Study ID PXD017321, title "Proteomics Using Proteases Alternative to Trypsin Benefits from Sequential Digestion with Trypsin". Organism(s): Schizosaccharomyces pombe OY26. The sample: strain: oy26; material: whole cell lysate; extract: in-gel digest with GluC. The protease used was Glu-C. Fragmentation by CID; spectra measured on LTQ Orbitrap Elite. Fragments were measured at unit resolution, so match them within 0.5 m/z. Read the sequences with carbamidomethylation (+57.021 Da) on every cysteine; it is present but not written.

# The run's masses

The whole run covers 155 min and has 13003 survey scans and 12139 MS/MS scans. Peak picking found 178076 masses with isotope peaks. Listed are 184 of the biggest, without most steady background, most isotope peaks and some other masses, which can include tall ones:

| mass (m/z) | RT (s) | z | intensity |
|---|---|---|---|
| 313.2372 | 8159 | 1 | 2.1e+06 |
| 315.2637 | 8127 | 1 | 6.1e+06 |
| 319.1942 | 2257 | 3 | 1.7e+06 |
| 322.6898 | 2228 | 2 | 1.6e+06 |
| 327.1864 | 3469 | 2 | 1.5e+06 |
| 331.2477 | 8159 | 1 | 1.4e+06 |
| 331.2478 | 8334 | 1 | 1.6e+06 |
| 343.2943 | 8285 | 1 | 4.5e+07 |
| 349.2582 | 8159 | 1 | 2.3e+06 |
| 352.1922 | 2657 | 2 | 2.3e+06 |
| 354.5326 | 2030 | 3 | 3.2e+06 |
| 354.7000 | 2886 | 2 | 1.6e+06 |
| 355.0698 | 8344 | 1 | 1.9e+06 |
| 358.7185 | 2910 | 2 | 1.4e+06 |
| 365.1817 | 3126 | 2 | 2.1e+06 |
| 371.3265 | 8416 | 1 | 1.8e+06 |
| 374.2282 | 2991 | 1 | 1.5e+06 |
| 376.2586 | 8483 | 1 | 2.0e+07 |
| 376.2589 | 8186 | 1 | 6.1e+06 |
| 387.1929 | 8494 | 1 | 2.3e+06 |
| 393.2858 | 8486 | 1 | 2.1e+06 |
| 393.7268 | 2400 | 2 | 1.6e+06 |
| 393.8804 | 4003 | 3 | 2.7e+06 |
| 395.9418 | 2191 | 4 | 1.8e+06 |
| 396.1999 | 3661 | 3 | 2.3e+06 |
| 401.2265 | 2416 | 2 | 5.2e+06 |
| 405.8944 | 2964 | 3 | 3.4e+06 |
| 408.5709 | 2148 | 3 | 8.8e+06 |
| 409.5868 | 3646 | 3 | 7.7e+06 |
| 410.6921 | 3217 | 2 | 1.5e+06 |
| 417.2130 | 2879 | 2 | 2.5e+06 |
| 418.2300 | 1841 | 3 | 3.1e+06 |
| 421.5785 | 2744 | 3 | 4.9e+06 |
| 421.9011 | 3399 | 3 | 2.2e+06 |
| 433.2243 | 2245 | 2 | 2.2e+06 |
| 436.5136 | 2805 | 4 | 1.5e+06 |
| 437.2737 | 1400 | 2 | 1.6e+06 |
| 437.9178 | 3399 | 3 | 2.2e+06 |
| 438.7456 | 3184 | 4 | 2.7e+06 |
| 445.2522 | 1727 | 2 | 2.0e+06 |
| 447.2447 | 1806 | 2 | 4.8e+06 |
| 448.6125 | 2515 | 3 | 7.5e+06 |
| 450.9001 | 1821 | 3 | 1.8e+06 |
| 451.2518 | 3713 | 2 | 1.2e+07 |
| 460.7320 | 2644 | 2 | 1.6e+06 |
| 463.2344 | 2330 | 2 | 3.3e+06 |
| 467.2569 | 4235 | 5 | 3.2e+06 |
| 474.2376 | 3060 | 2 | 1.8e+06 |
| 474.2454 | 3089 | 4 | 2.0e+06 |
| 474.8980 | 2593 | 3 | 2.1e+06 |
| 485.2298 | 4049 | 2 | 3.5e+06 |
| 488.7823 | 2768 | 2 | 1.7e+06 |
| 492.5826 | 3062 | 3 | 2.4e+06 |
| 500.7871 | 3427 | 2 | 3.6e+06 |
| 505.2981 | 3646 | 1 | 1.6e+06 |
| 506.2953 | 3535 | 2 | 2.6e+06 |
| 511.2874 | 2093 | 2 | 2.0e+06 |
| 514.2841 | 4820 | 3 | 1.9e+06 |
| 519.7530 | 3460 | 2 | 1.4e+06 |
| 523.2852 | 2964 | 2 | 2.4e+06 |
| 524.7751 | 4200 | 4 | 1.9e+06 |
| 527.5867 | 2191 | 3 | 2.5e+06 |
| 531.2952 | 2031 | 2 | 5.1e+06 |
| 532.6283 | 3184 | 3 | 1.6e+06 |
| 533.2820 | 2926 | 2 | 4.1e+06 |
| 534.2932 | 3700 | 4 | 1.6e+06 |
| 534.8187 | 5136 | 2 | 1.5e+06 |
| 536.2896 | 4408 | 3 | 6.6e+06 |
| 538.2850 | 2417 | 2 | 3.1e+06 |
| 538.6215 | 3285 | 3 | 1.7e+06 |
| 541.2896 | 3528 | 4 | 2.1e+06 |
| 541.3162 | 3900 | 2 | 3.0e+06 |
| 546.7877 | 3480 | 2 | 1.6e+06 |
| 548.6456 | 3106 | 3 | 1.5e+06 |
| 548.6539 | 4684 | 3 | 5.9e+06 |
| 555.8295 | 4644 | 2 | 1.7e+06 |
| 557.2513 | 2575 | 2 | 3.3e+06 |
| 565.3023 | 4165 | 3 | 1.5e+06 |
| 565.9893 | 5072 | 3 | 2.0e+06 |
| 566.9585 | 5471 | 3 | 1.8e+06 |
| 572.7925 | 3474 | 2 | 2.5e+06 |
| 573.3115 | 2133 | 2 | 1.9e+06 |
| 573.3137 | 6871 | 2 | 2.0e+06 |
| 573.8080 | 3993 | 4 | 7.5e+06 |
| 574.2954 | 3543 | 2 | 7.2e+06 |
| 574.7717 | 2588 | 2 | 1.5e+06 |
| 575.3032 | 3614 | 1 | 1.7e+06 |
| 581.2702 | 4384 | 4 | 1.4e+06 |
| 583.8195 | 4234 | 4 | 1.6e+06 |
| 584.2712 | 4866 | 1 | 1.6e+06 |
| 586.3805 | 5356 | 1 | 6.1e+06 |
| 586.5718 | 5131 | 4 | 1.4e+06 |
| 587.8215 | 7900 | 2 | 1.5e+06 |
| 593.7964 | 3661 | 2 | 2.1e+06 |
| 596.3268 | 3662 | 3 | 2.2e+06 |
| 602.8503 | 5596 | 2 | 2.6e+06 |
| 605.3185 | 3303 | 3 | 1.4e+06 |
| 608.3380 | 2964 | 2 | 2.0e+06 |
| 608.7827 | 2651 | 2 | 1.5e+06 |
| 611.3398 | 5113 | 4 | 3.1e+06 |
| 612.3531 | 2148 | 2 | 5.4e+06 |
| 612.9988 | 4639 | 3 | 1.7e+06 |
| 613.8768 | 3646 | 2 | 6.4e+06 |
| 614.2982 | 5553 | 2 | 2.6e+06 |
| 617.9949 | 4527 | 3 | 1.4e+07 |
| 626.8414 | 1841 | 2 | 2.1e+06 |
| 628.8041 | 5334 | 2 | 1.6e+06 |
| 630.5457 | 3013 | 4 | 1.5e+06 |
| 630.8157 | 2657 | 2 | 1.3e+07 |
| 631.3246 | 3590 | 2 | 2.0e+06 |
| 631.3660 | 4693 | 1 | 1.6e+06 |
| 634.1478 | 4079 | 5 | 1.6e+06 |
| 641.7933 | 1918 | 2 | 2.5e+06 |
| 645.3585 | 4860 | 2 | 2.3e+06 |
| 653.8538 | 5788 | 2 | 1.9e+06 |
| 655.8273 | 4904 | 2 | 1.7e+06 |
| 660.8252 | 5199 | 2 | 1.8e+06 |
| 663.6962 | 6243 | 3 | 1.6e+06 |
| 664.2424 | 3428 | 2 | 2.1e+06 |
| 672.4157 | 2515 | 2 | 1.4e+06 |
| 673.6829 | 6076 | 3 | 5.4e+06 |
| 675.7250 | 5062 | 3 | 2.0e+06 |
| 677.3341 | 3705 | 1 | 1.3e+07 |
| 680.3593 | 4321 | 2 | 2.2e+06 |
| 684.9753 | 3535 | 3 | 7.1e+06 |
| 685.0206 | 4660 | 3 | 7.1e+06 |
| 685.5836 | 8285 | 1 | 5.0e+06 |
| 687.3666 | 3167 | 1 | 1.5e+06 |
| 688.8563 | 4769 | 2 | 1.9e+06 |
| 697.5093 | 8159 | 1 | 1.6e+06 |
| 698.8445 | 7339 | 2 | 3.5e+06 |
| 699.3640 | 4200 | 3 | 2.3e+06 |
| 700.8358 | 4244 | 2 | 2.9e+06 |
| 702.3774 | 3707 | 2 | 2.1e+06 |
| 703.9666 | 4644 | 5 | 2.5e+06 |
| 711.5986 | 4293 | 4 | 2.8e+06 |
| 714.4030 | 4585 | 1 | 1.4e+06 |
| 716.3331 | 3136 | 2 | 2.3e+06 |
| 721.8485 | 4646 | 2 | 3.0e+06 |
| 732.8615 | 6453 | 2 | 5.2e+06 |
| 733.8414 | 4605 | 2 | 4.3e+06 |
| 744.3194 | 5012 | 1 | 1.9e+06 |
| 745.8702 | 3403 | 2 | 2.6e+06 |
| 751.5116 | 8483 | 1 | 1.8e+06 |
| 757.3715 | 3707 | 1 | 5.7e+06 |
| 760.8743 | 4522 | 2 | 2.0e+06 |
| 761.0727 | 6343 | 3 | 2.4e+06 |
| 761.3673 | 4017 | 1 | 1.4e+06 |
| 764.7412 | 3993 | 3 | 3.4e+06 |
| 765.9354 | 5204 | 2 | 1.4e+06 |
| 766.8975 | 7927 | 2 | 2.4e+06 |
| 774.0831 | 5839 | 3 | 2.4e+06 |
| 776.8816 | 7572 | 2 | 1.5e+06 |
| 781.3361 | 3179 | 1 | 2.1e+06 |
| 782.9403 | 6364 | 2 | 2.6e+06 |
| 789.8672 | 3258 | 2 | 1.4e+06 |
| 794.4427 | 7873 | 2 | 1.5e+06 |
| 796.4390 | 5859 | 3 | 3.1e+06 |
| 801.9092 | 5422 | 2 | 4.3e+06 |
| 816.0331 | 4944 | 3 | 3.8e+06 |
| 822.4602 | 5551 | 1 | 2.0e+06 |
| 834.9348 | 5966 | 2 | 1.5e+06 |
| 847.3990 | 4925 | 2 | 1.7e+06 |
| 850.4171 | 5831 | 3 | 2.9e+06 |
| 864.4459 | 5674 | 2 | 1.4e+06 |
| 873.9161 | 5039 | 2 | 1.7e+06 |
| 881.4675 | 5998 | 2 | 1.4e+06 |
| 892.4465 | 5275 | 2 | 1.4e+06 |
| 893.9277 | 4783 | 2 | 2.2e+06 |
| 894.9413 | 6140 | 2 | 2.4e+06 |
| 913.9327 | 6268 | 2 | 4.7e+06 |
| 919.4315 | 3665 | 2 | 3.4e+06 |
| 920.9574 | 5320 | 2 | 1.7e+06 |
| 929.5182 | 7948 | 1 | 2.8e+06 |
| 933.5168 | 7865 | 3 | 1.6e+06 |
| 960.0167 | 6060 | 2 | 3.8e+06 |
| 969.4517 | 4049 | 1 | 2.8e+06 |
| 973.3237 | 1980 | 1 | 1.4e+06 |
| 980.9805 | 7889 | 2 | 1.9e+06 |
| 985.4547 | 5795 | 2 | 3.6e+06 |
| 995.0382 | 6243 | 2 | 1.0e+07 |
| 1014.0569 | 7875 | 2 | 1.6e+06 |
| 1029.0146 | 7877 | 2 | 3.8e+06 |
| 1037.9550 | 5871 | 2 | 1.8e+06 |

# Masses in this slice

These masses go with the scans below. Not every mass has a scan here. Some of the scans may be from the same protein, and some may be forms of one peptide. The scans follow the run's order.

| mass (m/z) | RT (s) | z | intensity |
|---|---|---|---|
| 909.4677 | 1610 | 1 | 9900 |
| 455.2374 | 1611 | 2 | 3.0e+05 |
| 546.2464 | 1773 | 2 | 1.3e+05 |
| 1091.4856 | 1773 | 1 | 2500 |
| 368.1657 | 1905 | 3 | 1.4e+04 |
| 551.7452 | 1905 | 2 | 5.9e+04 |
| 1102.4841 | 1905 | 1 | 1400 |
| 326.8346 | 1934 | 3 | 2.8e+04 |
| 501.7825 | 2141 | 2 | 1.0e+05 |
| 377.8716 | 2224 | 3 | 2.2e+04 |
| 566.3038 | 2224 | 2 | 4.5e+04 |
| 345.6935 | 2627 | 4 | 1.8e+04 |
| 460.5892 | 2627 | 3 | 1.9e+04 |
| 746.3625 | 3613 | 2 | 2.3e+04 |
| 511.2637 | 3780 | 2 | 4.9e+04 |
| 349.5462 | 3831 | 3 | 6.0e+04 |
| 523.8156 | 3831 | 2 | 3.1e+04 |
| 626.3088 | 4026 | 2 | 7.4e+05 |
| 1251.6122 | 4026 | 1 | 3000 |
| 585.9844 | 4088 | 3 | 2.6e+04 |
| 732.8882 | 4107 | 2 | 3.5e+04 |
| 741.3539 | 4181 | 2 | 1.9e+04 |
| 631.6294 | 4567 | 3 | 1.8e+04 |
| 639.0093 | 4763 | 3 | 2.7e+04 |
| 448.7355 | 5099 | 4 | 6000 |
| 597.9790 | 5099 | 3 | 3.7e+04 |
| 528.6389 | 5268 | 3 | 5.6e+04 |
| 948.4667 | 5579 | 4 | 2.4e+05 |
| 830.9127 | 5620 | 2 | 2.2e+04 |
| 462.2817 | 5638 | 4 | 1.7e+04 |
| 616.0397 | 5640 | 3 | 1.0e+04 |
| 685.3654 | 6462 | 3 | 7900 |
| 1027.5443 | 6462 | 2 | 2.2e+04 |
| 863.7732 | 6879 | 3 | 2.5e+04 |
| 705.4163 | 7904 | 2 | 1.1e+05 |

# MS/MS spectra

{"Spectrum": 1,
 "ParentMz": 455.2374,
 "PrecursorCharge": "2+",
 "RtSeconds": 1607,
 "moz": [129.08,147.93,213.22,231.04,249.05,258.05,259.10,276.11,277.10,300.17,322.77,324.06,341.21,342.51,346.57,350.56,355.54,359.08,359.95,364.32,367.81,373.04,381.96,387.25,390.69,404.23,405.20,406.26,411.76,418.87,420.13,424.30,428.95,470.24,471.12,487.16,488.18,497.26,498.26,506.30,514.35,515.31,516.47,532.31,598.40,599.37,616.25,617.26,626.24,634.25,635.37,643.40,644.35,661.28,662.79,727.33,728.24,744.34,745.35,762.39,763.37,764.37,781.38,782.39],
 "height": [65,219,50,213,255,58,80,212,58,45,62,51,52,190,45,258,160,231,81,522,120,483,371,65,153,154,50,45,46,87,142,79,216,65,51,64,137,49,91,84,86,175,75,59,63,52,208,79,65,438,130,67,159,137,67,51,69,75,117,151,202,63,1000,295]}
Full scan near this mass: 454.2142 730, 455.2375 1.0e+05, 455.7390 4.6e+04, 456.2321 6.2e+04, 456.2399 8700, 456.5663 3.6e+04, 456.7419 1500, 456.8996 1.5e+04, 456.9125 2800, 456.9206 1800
ID: KFKQETE
Confidence: 0.99
Peak assignments:
y6	781.38
y5	634.25
b6++	381.96
y6 isotope	782.39
y2	249.05
y1	147.93
y2-H2O	231.04
b2	276.11
y5-H2O	616.25
b4-NH3	515.31
b5-NH3	644.35
b3	404.23
b6	762.39
b5	661.28
y4-H2O	488.18
y5 isotope	635.37
b6-NH3	745.35
b4-H2O	514.35
y4	506.30
b2-NH3	259.10
b6-H2O	744.34
b4-NH3 isotope	516.47
b5-H2O	643.40
b3-NH3	387.25
b4	532.31
b2-H2O	258.05
b3 isotope	405.20

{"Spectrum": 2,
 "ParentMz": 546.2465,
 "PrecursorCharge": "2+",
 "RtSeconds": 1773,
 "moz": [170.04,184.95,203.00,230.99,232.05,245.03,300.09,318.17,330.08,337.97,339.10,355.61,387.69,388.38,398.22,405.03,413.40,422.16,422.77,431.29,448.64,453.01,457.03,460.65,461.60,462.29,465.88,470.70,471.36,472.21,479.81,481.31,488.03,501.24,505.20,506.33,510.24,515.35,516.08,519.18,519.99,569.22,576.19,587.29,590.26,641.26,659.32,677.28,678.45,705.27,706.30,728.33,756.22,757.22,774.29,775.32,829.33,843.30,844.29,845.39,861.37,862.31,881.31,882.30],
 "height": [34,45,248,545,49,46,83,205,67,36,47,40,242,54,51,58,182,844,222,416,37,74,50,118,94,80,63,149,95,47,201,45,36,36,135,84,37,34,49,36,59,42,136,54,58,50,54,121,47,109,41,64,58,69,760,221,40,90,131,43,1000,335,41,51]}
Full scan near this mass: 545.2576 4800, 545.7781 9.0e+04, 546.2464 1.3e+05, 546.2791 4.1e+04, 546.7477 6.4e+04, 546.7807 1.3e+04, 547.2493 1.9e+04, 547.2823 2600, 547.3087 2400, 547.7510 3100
ID: TESPTAKNED
Confidence: 0.99
Peak assignments:
y8	861.37
y8-H2O++	422.16
y7	774.29
b2	230.99
y8++	431.29
y8 isotope	862.31
a2	203.00
y7++	387.69
y7 isotope	775.32
b3	318.17
b9++	479.81
y5	576.19
y4	505.20
y8-NH3	844.29
y6	677.28
y8-H2O	843.30
b3-H2O	300.09
b6	587.29
y6-H2O	659.32
y6++	339.10
y6 isotope	678.45
y2-H2O	245.03
y8-NH3 isotope	845.39
b6-H2O	569.22
b8	829.33

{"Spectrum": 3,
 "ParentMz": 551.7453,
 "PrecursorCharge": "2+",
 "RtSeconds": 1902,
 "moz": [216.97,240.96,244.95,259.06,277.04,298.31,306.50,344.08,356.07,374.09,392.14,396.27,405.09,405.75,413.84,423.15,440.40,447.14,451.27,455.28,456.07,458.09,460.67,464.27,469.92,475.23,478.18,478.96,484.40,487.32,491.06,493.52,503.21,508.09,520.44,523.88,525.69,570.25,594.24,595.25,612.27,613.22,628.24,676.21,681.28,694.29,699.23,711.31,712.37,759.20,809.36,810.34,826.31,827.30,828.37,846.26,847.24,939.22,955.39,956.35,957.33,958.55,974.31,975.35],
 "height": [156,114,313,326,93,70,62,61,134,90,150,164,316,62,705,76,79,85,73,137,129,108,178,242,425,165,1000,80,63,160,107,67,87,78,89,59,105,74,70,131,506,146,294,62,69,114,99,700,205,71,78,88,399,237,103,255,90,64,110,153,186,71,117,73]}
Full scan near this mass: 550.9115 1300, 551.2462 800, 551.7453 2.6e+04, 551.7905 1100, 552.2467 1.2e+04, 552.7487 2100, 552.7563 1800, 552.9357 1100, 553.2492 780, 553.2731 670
ID: KQSMHVDEE
Confidence: 0.99
Peak assignments:
b8++	478.18
b7++	413.84
b6	711.31
b5	612.27
b7	826.31
y2-H2O	259.06
y5	628.24
y7	846.26
b7 isotope	827.30
b6 isotope	712.37
y8-NH3	957.33
b4	475.23
y8-H2O	956.35
y3	392.14
b5 isotope	613.22
b5-NH3	595.25
y8	974.31
b6-NH3	694.29
b8	955.39
b4-NH3	458.09
y4	491.06
y2	277.04
y3-H2O	374.09
y7 isotope	847.24
b7-NH3	809.36
y8 isotope	975.35
y6	759.20
b5-H2O	594.24
b3	344.08

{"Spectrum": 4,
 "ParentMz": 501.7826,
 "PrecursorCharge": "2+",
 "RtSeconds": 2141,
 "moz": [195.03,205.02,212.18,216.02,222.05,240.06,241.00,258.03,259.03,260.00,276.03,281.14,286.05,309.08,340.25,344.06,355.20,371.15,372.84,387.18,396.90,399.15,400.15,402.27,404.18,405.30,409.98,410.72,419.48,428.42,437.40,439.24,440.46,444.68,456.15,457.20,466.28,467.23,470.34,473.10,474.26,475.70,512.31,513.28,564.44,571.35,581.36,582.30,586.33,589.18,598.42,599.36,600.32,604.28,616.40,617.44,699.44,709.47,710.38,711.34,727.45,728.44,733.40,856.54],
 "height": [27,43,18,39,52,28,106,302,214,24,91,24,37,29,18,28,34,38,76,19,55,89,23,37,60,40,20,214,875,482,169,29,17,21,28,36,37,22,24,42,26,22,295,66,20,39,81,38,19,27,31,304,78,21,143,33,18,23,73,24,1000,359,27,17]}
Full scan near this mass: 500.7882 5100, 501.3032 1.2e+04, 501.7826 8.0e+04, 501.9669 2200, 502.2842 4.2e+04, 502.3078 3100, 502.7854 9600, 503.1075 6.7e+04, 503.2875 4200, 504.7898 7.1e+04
ID: RELLSKQE
Confidence: 0.99
Peak assignments:
b6	727.45
b7++	428.42
b6 isotope	728.44
b5	599.36
a2	258.03
b4	512.31
y2	276.03
b3	399.15
b5-H2O	581.36
b5 isotope	600.32
b6-NH3	710.38
b4 isotope	513.28
y3	404.18
a5	571.35
a3	371.15
b2	286.05
b6-NH3 isotope	711.34
b6-H2O	709.47
b3 isotope	400.15
y5	604.28
y3-NH3	387.18
y5-H2O	586.33

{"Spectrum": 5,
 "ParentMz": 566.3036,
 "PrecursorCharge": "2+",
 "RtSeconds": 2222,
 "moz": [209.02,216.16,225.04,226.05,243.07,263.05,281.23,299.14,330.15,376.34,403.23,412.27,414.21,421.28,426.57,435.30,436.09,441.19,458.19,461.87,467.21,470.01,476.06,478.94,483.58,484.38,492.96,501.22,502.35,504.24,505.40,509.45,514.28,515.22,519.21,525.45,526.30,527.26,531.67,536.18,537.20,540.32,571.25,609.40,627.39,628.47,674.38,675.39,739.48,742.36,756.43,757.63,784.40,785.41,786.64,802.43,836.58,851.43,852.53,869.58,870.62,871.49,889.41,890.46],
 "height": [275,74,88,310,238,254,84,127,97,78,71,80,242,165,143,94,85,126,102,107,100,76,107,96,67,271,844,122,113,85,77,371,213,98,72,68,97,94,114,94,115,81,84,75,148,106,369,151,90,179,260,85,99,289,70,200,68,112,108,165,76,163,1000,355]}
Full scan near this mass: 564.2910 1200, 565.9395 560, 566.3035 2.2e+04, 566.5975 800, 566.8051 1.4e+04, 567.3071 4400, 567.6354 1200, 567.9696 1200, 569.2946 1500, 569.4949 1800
ID: NKSQIGKIDE
Confidence: 0.99
Peak assignments:
y8	889.41
b9++	492.96
y9++	509.45
y6	674.38
y8 isotope	890.46
b2-NH3	226.05
y7-NH3	785.41
b7	756.43
y2	263.05
b2	243.07
y7	802.43
b8	869.58
y8-H2O	871.49
y6 isotope	675.39
b4-NH3	441.19
b8-H2O	851.43
b4	458.19
y7-H2O	784.40
b3	330.15
b2-H2O	225.04
y4	504.24
b7 isotope	757.63
b5	571.25
y5++	281.23
y3	376.34
b8 isotope	870.62

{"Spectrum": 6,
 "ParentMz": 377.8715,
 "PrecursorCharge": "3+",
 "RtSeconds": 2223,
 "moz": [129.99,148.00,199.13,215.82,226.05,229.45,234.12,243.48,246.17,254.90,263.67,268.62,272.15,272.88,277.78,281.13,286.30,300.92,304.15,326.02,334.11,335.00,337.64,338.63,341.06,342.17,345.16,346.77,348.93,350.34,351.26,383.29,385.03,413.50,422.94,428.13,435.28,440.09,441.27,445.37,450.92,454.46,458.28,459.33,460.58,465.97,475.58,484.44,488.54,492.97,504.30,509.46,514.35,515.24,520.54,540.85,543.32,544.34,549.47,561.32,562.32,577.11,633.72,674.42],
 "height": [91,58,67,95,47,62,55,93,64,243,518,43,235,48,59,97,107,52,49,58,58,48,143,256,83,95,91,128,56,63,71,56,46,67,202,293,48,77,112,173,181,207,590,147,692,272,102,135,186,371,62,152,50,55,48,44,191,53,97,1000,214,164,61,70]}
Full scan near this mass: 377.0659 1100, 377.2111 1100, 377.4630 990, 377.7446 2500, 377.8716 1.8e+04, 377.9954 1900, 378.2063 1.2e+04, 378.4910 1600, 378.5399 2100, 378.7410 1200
The same neutral mass as scan 5, at another charge and at about the same time. The peaks in common include scan 5's b4, b9++, y4, y5++, y6 and y9++.
ID: NKSQIGKIDE
Confidence: 0.99
Peak assignments:
y5	561.32
b4	458.28
b9++	492.97
y5 isotope	562.32
y8++	445.37
y9++	509.46
b4 isotope	459.33
y6++	337.64
b4-NH3	441.27
b5++	286.30
y5++	281.13
y1-H2O	129.99
y6	674.42
y4	504.30
y1	148.00
b8++	435.28

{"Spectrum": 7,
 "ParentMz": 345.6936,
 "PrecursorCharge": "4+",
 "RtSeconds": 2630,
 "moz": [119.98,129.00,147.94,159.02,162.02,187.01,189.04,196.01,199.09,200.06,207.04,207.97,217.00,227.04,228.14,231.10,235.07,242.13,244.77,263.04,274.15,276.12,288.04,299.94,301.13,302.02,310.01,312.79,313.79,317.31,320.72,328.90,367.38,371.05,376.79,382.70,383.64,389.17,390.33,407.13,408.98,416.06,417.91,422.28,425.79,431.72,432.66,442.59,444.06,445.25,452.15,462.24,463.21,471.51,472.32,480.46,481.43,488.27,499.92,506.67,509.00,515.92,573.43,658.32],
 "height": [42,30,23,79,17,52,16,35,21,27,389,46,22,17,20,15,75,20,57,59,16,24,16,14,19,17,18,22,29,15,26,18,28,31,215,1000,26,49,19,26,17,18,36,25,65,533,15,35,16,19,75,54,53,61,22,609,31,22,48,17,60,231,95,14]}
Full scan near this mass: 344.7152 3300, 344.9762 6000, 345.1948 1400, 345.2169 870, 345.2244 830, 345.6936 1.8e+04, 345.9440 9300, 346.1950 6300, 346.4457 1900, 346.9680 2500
ID: SFDAGSKAKVIKE
Confidence: 0.99
Peak assignments:
b8++ or y11+++	382.70
y9++	480.46
y12+++	431.72
a2	207.04
y10++	515.92
y11-H2O+++	376.79
y11++	573.43
b2	235.07
y3	389.17
imm F	119.98
y2	276.12
y1	147.94
y4	488.27

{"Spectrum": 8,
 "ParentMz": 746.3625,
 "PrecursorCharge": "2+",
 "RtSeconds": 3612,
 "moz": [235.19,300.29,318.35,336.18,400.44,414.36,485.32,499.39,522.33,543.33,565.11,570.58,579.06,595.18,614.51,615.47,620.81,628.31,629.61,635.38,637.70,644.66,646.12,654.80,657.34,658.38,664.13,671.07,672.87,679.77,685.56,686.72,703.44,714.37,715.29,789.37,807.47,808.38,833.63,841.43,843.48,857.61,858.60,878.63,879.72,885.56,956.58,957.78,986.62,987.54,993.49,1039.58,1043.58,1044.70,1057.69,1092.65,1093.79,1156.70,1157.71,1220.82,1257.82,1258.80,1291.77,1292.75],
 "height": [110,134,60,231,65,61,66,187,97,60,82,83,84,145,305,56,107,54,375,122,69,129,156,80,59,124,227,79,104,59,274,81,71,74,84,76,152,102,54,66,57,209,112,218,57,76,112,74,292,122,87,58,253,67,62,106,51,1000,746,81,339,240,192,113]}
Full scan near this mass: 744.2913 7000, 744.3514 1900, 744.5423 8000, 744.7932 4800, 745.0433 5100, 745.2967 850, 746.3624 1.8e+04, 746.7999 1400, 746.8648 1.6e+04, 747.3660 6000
ID: unidentified

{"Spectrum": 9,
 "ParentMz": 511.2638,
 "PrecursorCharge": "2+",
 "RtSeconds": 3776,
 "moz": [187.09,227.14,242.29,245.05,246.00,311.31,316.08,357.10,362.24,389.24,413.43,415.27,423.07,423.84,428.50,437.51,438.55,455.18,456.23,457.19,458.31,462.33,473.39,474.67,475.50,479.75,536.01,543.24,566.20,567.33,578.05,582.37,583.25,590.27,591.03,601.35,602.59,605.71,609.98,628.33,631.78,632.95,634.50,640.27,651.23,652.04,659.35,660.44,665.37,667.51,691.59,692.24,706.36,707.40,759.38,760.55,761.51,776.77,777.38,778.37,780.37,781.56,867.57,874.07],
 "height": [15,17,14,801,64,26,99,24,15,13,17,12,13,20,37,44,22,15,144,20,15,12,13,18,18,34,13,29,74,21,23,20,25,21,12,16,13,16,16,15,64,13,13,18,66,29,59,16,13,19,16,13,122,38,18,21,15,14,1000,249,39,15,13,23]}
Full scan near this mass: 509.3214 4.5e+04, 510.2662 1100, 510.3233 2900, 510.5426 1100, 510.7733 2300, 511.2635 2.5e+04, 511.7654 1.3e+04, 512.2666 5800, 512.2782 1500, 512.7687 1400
ID: KIDVSYAPE
Confidence: 0.99
Peak assignments:
b7	777.38
y2	245.05
b7 isotope	778.37
b4	456.23
b6	706.36
y3	316.08
y5	566.20
y7	780.37
b6 isotope	707.40
b5	543.24
b3	357.10
y5 isotope	567.33
b4 isotope	457.19
y7 isotope	781.56

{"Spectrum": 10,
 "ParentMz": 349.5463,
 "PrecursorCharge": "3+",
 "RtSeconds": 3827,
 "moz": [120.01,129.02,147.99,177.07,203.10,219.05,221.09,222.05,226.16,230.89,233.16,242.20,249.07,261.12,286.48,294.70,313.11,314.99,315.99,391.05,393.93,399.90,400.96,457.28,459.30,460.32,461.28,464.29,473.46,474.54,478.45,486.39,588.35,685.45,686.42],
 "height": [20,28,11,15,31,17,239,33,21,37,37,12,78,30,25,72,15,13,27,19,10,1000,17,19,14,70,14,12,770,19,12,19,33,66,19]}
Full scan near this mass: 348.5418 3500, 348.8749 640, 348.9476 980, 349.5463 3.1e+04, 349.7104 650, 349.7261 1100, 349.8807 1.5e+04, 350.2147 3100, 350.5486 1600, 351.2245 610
ID: TFLPKLKAE
Confidence: 0.99
Peak assignments:
y7++	399.90
y8++	473.46
a2 or b4-H2O++	221.09
b2	249.07
y4	460.32
y6	685.45
y4++	230.89
y5	588.35
imm F	120.01
y6 isotope	686.42
y4 isotope	461.28

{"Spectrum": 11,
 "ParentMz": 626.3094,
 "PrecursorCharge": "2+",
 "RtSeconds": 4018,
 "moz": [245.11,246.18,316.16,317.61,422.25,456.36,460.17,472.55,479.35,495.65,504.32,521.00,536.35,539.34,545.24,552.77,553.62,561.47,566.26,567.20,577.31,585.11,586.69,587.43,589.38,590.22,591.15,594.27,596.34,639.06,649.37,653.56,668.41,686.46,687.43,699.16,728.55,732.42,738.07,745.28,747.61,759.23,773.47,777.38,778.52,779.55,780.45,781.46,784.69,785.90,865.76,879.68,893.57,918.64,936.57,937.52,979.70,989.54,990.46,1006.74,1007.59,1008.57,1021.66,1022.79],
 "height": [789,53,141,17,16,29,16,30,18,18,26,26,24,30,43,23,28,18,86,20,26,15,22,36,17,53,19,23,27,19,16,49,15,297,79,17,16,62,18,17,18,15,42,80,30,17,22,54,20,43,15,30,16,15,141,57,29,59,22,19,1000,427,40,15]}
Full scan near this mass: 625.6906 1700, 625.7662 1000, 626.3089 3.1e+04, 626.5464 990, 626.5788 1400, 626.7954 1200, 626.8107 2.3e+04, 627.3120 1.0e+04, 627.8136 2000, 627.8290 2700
Compared with scan 9, this peptide measures about 230.09 Da heavier. The peaks in common include that scan's y2, y3, y5 and y7. Shifted by that mass: that scan's b3 to 587.43 (b5 here), b4 to 686.46 (b6 here), b5 to 773.47 (b7 here), b6 to 936.57 (b8 here), b7 to 1007.59 (b9 here).
ID: TEKIDVSYAPE
Confidence: 0.99
Peak assignments:
b9	1007.59
y2	245.11
b9 isotope	1008.57
b6	686.46
y3	316.16
b8	936.57
y5	566.26
b6 isotope	687.43
b9-H2O	989.54
b8 isotope	937.52
b7	773.47
y9	1021.66
b5	587.43
b4	472.55
y7	780.45
y5 isotope	567.20
y9 isotope	1022.79

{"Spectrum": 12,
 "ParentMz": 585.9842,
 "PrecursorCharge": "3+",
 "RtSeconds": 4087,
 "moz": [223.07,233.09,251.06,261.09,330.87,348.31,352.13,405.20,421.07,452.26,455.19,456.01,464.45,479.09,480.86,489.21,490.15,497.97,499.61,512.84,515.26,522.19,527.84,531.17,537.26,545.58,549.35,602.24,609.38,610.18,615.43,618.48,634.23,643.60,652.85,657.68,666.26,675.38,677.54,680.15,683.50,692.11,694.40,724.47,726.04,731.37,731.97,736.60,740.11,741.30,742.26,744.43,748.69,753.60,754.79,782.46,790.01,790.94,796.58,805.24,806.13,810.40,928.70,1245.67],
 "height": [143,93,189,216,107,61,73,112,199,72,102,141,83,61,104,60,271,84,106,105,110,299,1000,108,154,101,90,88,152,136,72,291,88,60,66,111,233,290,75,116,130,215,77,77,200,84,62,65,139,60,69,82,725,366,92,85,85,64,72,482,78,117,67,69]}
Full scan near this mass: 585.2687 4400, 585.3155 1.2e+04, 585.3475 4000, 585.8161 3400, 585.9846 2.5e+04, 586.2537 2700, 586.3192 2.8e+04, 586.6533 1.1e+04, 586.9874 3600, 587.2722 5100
ID: HISNNKDNAKIFLLE
Confidence: 0.99
Peak assignments:
b13++	748.69
b14++	805.24
y13++	753.60
b11++	618.48
y2	261.09
b12++	692.11
b2	251.06
b14+++	537.26
b11-H2O++	609.38
a2	223.07
y14++	810.40
b7++	405.20
b13+++	499.61
b2-H2O	233.09
y5	634.23
b9++	497.97
y6-H2O or y13-H2O++	744.43
b6	694.40
b4	452.26
y11++	652.85

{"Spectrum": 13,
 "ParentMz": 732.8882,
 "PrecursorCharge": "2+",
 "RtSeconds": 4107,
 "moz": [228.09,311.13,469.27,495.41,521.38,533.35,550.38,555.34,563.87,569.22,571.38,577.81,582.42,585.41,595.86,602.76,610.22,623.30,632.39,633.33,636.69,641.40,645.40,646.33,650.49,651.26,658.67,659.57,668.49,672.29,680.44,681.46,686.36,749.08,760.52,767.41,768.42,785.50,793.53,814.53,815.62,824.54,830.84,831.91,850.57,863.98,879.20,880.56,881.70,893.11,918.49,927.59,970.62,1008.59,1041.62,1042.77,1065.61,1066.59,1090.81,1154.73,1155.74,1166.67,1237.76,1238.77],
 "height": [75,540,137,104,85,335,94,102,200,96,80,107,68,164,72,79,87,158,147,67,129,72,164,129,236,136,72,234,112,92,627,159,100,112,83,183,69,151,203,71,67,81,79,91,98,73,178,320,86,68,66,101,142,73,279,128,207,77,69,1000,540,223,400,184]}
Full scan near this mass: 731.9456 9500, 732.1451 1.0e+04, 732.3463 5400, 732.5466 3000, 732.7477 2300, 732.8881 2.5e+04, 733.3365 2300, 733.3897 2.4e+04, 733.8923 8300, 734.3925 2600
ID: VQATGQSIGKALYE
Confidence: 0.99
Peak assignments:
b12	1154.73
y6	680.44
b12 isotope	1155.74
y2	311.13
y12	1237.76
y10++	533.35
y8	880.56
b11	1041.62
b13++	659.57
y11	1166.67
y10	1065.61
y7	793.53
y12 isotope	1238.77
b8-H2O	767.41
b6	585.41
y6 isotope	681.46
y5	623.30
b8	785.50
b10	970.62
b11 isotope	1042.77
y4	495.41
b7	672.29
y8 isotope	881.70
b11++	521.38
b9-H2O	824.54
y10 isotope	1066.59
b2	228.09
y9	1008.59
a9	814.53

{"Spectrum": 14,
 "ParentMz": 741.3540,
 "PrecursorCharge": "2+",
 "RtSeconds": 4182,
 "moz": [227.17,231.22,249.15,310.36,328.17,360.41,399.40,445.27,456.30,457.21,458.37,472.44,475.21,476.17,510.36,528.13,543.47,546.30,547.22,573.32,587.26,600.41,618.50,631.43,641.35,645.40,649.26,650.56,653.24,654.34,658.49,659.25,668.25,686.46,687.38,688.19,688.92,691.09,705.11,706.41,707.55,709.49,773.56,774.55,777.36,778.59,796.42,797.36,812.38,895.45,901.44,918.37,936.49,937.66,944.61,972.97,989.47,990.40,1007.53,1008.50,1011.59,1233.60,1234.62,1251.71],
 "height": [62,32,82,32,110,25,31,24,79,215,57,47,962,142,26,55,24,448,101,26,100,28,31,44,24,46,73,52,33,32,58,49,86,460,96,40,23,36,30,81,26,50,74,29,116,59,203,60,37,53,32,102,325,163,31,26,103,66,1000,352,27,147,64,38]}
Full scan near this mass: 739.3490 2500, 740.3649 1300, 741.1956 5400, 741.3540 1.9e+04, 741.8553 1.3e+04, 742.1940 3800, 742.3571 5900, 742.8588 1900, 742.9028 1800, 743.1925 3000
Against scan 11, this peptide measures about 230.09 Da heavier. The peaks in common include scan 11's b4, b5, b6, b7, b8 and b9. Shifted by that mass: scan 11's y2 to 475.21 (y4 here), y3 to 546.30 (y5 here), y5 to 796.42 (y7 here), y9 to 1251.71 (y11 here).
ID: TEKIDVSYAPETE
Confidence: 0.99
Peak assignments:
b9	1007.53
y4	475.21
b6	686.46
y5	546.30
b9 isotope	1008.50
b8	936.49
y4-H2O	457.21
y7	796.42
b8 isotope	937.66
b11	1233.60
y4 isotope	476.17
b9-H2O	989.47
b8-H2O	918.37
y5 isotope	547.22
b5	587.26
b6 isotope	687.38
b6-H2O or b12++	668.25
y2	249.15
b7	773.56
b9-H2O isotope	990.40
y7 isotope	797.36
y4-H2O isotope	458.37
y8	895.45
b4	472.44
y11	1251.71
b7 isotope	774.55

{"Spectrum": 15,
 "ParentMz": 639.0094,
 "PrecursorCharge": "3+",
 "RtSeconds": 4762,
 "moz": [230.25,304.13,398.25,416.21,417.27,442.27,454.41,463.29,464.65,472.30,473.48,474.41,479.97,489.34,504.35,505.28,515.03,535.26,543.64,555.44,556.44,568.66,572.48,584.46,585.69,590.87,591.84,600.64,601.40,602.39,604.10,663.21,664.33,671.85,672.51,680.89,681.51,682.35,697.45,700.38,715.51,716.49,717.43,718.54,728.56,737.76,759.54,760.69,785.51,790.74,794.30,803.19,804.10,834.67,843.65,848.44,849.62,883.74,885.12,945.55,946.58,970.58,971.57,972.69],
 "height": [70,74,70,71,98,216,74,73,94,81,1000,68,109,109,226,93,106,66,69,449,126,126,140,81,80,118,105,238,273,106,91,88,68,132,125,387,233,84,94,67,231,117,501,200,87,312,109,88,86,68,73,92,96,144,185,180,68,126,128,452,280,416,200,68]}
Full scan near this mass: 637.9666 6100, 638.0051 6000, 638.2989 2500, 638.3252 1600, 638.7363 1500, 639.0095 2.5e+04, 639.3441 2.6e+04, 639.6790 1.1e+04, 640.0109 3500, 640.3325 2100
ID: TKVLICGPTPMVNSLRE
Confidence: 0.99
Peak assignments:
y8++	473.48
y6	717.43
y8	945.55
b5	555.44
b9	970.58
y12++	680.89
y13++	737.76
y8 isotope	946.58
b6	715.51
y4	504.35
b4	442.27
b9 isotope	971.57
y6 isotope	718.54
y15++	843.65
y7	848.44
y10++	572.48
b5 isotope	556.44
b11-H2O++	590.87
b6 isotope	716.49
y3	417.27
b6-H2O or b13-H2O++	697.45
y4 isotope	505.28
y2	304.13
b2	230.25
y7 isotope	849.62
y6-NH3	700.38

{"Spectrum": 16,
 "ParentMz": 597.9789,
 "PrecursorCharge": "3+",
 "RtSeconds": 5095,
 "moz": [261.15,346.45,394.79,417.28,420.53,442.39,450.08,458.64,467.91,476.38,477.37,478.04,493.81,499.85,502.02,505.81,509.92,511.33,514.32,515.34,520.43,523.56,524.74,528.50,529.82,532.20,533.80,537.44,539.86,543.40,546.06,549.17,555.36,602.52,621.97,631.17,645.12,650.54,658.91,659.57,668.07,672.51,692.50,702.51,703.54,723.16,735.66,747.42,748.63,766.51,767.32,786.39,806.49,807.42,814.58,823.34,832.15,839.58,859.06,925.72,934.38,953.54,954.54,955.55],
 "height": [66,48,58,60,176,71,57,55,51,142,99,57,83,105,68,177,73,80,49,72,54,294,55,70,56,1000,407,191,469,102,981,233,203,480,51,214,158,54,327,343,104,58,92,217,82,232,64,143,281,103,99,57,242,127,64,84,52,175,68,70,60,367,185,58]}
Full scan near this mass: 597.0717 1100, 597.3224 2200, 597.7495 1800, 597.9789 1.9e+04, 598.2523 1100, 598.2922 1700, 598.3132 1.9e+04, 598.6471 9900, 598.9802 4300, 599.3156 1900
ID: ESELKSSIESLISQLE
Confidence: 0.95
Peak assignments:
b10++	546.06
b11++	602.52
b12++	658.91
y6 or b13++	702.51
y4	476.38
b14++	766.51
y2	261.15
y15++	832.15

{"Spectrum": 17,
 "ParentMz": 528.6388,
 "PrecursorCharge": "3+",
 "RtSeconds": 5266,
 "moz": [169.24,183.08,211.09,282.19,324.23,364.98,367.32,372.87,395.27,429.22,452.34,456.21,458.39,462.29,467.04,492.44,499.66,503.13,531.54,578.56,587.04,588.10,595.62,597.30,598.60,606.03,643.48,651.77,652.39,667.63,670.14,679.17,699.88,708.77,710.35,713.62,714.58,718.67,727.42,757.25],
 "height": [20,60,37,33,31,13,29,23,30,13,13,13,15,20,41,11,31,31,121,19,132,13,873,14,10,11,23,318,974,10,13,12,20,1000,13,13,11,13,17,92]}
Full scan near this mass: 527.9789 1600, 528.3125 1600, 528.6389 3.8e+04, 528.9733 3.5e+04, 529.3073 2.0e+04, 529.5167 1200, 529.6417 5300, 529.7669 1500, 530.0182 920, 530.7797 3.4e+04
ID: APLLQGFLGRNLRE
Confidence: 0.99
Peak assignments:
y12++	708.77
y10++	595.62
y11++	651.77
y10-NH3++	587.04
y9++	531.54
y13++	757.25
b3	282.19
y8++	503.13
b4	395.27
a4	367.32
y6++	372.87

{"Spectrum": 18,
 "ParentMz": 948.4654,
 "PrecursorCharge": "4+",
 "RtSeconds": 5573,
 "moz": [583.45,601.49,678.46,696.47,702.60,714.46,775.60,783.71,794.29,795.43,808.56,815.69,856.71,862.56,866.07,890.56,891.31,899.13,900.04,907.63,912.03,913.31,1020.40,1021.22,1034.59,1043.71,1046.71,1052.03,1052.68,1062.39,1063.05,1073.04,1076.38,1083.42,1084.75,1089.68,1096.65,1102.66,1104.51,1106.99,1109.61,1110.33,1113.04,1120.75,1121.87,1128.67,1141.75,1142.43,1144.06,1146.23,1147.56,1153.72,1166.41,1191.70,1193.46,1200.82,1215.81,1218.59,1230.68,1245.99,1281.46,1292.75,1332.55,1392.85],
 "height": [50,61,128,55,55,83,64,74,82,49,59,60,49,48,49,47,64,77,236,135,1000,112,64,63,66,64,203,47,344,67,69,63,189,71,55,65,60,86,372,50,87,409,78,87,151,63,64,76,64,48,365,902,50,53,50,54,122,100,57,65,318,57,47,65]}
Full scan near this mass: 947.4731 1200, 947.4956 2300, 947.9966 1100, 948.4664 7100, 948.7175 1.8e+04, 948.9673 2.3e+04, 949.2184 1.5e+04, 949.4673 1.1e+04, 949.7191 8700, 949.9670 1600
ID: DKVSTSNDHSKNNLPSDSSSTSLGKVKLELCNSLE
Confidence: 0.30
Close rivals: something unlisted - 0.70
Peak assignments:
y25+++	907.63
b13++ or b7-H2O	714.46

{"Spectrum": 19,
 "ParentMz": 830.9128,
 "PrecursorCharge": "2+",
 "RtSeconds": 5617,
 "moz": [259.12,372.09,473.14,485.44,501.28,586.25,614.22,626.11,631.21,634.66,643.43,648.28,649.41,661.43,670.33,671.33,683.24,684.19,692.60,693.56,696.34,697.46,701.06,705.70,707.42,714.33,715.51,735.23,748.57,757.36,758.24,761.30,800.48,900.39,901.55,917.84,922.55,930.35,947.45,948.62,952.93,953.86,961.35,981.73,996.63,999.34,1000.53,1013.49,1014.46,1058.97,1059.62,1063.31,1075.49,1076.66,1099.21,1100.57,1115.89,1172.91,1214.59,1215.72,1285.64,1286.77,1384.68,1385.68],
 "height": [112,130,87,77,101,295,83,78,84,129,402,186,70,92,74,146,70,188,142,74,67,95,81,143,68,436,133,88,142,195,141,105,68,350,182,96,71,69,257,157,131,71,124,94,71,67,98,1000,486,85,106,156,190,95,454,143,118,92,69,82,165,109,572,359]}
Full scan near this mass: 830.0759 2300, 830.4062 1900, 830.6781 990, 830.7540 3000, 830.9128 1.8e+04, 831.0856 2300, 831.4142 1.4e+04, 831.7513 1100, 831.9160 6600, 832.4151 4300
ID: KQDTIQWISNAVEE
Confidence: 0.99
Peak assignments:
b8	1013.49
b12	1384.68
b8 isotope	1014.46
b6	714.33
b11++	643.43
b12 isotope	1385.68
b7	900.39
b5	586.25
y8	947.45
b13++	757.36
y9	1075.49
y6	648.28
b7 isotope	901.55
b11	1285.64
y8 isotope	948.62
b9	1100.57
b6 isotope	715.51
b3	372.09
y2-H2O	259.12
b11 isotope	1286.77
y7	761.30
y9 isotope	1076.66
b6-NH3	697.46
b4	473.14
y6-NH3	631.21
b8-NH3	996.63
y6 isotope	649.41
y8-NH3	930.35
b10	1214.59
b6-H2O	696.34

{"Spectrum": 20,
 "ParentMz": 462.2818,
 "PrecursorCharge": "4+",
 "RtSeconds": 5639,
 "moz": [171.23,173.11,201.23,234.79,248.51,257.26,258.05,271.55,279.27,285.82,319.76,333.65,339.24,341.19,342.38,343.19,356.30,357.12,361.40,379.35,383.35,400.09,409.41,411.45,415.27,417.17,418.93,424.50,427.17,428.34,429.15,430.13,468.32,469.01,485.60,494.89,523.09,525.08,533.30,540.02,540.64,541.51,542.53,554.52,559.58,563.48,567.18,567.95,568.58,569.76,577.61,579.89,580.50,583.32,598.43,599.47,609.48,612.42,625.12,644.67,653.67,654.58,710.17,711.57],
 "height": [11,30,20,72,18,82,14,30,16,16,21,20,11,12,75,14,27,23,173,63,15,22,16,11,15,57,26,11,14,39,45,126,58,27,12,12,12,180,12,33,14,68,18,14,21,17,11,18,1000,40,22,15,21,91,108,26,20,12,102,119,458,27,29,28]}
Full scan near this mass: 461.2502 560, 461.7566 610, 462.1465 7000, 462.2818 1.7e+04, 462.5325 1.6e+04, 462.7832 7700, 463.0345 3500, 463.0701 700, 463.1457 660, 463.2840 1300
ID: VKSLLGLSLVDAKKFVE
Confidence: 0.99
Peak assignments:
y10++	568.58
y12++	653.67
y9++	525.08
y6++	361.40
y12-H2O+++	430.13
y12-H2O++	644.67
b6	598.43
y11++	625.12
y16+++	583.32
b5	541.51
b4	428.34
y13++	710.17
b7	711.57
b6 isotope	599.47
b6-H2O	580.50
b5 isotope	542.53

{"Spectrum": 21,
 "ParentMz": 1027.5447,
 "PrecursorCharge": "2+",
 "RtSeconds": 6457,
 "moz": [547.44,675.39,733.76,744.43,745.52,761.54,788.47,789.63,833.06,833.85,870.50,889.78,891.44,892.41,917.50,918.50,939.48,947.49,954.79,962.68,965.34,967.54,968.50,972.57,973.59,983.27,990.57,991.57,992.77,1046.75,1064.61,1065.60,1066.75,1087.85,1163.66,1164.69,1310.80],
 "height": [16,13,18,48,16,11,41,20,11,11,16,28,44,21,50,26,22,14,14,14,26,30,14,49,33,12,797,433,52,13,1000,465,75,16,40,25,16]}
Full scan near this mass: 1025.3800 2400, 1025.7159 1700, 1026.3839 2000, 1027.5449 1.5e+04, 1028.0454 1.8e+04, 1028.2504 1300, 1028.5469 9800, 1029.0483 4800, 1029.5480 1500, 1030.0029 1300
ID: TKADASAVFVPPPLAAGAIEE
Confidence: 0.90
Peak assignments:
y11	1064.61
b10	990.57
y11 isotope	1065.60
b10 isotope	991.57
b10-H2O	972.57
b8	744.43
b9	891.44
y12	1163.66
y10	967.54
y12 isotope	1164.69
b9 isotope	892.41
b8 isotope	745.52
y9	870.50
y10 isotope	968.50

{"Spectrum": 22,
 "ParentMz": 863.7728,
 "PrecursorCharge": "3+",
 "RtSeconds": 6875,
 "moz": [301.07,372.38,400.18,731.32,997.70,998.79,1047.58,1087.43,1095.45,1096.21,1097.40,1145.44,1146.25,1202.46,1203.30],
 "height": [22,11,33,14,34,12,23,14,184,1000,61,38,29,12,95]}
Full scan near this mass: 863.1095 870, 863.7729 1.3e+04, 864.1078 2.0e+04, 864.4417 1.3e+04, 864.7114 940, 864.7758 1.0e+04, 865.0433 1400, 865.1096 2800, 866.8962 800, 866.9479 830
ID: NADVPVSSPDYLKDLVNALNTSKE
Confidence: 0.90
Peak assignments:
y20++	1095.45
b11	1145.44
b4	400.18
b11 isotope	1146.25
b3	301.07

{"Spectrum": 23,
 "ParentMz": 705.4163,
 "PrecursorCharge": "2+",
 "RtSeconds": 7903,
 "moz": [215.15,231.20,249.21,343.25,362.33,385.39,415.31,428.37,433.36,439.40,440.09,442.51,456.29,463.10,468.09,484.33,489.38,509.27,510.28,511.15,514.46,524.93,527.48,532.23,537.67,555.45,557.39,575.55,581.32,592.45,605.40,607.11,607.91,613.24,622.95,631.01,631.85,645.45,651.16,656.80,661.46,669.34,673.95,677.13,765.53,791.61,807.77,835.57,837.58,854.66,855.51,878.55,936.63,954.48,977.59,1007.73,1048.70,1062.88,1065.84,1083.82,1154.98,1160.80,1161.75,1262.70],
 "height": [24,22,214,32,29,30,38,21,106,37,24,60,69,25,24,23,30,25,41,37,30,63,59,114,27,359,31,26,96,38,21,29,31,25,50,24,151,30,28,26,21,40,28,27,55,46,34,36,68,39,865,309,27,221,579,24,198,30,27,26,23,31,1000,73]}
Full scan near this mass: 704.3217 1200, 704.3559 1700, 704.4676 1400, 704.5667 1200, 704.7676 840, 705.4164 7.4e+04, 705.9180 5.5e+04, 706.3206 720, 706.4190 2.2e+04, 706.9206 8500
ID: AIAAEVPLIVAITE
Confidence: 0.99
Peak assignments:
b12	1161.75
y8	855.51
b10	977.59
b6	555.45
b9	878.55
y9	954.48
y2	249.21
b11	1048.70
y5	532.23
y4	433.36
b13	1262.70
b5	456.29
y8-H2O	837.58
a6	527.48
b8	765.53
y4-H2O	415.31
y6	645.45
y3	362.33
y9-H2O	936.63
y2-H2O	231.20
a5	428.37

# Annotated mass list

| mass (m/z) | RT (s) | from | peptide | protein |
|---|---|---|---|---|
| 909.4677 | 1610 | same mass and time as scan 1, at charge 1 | KFKQETE | cal1 |
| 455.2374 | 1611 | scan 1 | KFKQETE | cal1 |
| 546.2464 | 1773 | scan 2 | TESPTAKNED | cal1 |
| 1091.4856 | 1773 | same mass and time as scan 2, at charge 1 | TESPTAKNED | cal1 |
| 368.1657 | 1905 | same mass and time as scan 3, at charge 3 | KQSMHVDEE | cal1 |
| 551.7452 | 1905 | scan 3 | KQSMHVDEE | cal1 |
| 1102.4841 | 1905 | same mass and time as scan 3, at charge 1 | KQSMHVDEE | cal1 |
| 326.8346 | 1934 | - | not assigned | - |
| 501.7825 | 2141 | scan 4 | RELLSKQE | cal1 |
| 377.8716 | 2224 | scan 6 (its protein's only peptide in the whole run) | NKSQIGKIDE | gar1 (rests on one peptide) |
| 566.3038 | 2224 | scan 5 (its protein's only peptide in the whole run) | NKSQIGKIDE | gar1 (rests on one peptide) |
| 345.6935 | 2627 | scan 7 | SFDAGSKAKVIKE | mrpl12 |
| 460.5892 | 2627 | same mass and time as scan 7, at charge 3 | SFDAGSKAKVIKE | mrpl12 |
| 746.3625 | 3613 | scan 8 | not assigned | - |
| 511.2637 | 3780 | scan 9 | KIDVSYAPE | cal1 |
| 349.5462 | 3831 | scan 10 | TFLPKLKAE | cal1 |
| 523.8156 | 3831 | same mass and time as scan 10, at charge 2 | TFLPKLKAE | cal1 |
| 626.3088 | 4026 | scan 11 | TEKIDVSYAPE | cal1 |
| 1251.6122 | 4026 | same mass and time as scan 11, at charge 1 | TEKIDVSYAPE | cal1 |
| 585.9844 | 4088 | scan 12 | HISNNKDNAKIFLLE | SPAC16C9.02c |
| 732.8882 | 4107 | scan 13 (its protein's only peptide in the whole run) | VQATGQSIGKALYE | rae1 (rests on one peptide) |
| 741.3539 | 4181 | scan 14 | TEKIDVSYAPETE | cal1 |
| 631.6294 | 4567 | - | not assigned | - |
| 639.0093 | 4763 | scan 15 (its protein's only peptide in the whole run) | TKVLICGPTPMVNSLRE | cbr1 (rests on one peptide) |
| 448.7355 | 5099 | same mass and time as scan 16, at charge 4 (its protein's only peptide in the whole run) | ESELKSSIESLISQLE | tsc1 (rests on one peptide) |
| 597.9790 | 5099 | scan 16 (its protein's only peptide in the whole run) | ESELKSSIESLISQLE | tsc1 (rests on one peptide) |
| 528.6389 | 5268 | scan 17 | APLLQGFLGRNLRE | SPAC16C9.02c |
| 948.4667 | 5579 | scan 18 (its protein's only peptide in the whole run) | DKVSTSNDHSKNNLPSDSSSTSLGKVKLELCNSLE (only a guess) | SPAC14C4.15c, if the peptide is right (rests on one peptide) |
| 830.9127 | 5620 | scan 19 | KQDTIQWISNAVEE | not3 |
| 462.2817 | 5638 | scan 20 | VKSLLGLSLVDAKKFVE | mrpl12 |
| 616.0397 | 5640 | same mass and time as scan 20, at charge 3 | VKSLLGLSLVDAKKFVE | mrpl12 |
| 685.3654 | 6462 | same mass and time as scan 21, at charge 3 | TKADASAVFVPPPLAAGAIEE | SPAC16E8.17c |
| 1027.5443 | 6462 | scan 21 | TKADASAVFVPPPLAAGAIEE | SPAC16E8.17c |
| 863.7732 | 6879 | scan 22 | NADVPVSSPDYLKDLVNALNTSKE | not3 |
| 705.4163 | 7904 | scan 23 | AIAAEVPLIVAITE | SPAC16E8.17c |

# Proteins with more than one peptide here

- Scans 1, 2, 3, 4, 9, 10, 11 and 14: 8 peptides of Calnexin homolog (cal1, P36581). These scans cover residues 420-436, 440-448 and 533-560 of its 560 residues.
- Scans 7 and 20: 2 peptides of Large ribosomal subunit protein bL12m (mrpl12, Q9USJ9). These scans cover residues 112-141 of its 173 residues.
- Scans 12 and 17: 2 peptides of S-methyl-5'-thioadenosine phosphorylase (SPAC16C9.02c, Q09816). These scans cover residues 241-255 and 262-275 of its 307 residues.
- Scans 19 and 22: 2 peptides of General negative regulator of transcription subunit 3 (not3, O13870). These scans cover residues 120-133 and 464-487 of its 640 residues.
- Scans 21 and 23: 2 peptides of Succinate--CoA ligase [ADP-forming] subunit alpha, mitochondrial (SPAC16E8.17c, O13750). These scans cover residues 96-130 of its 331 residues.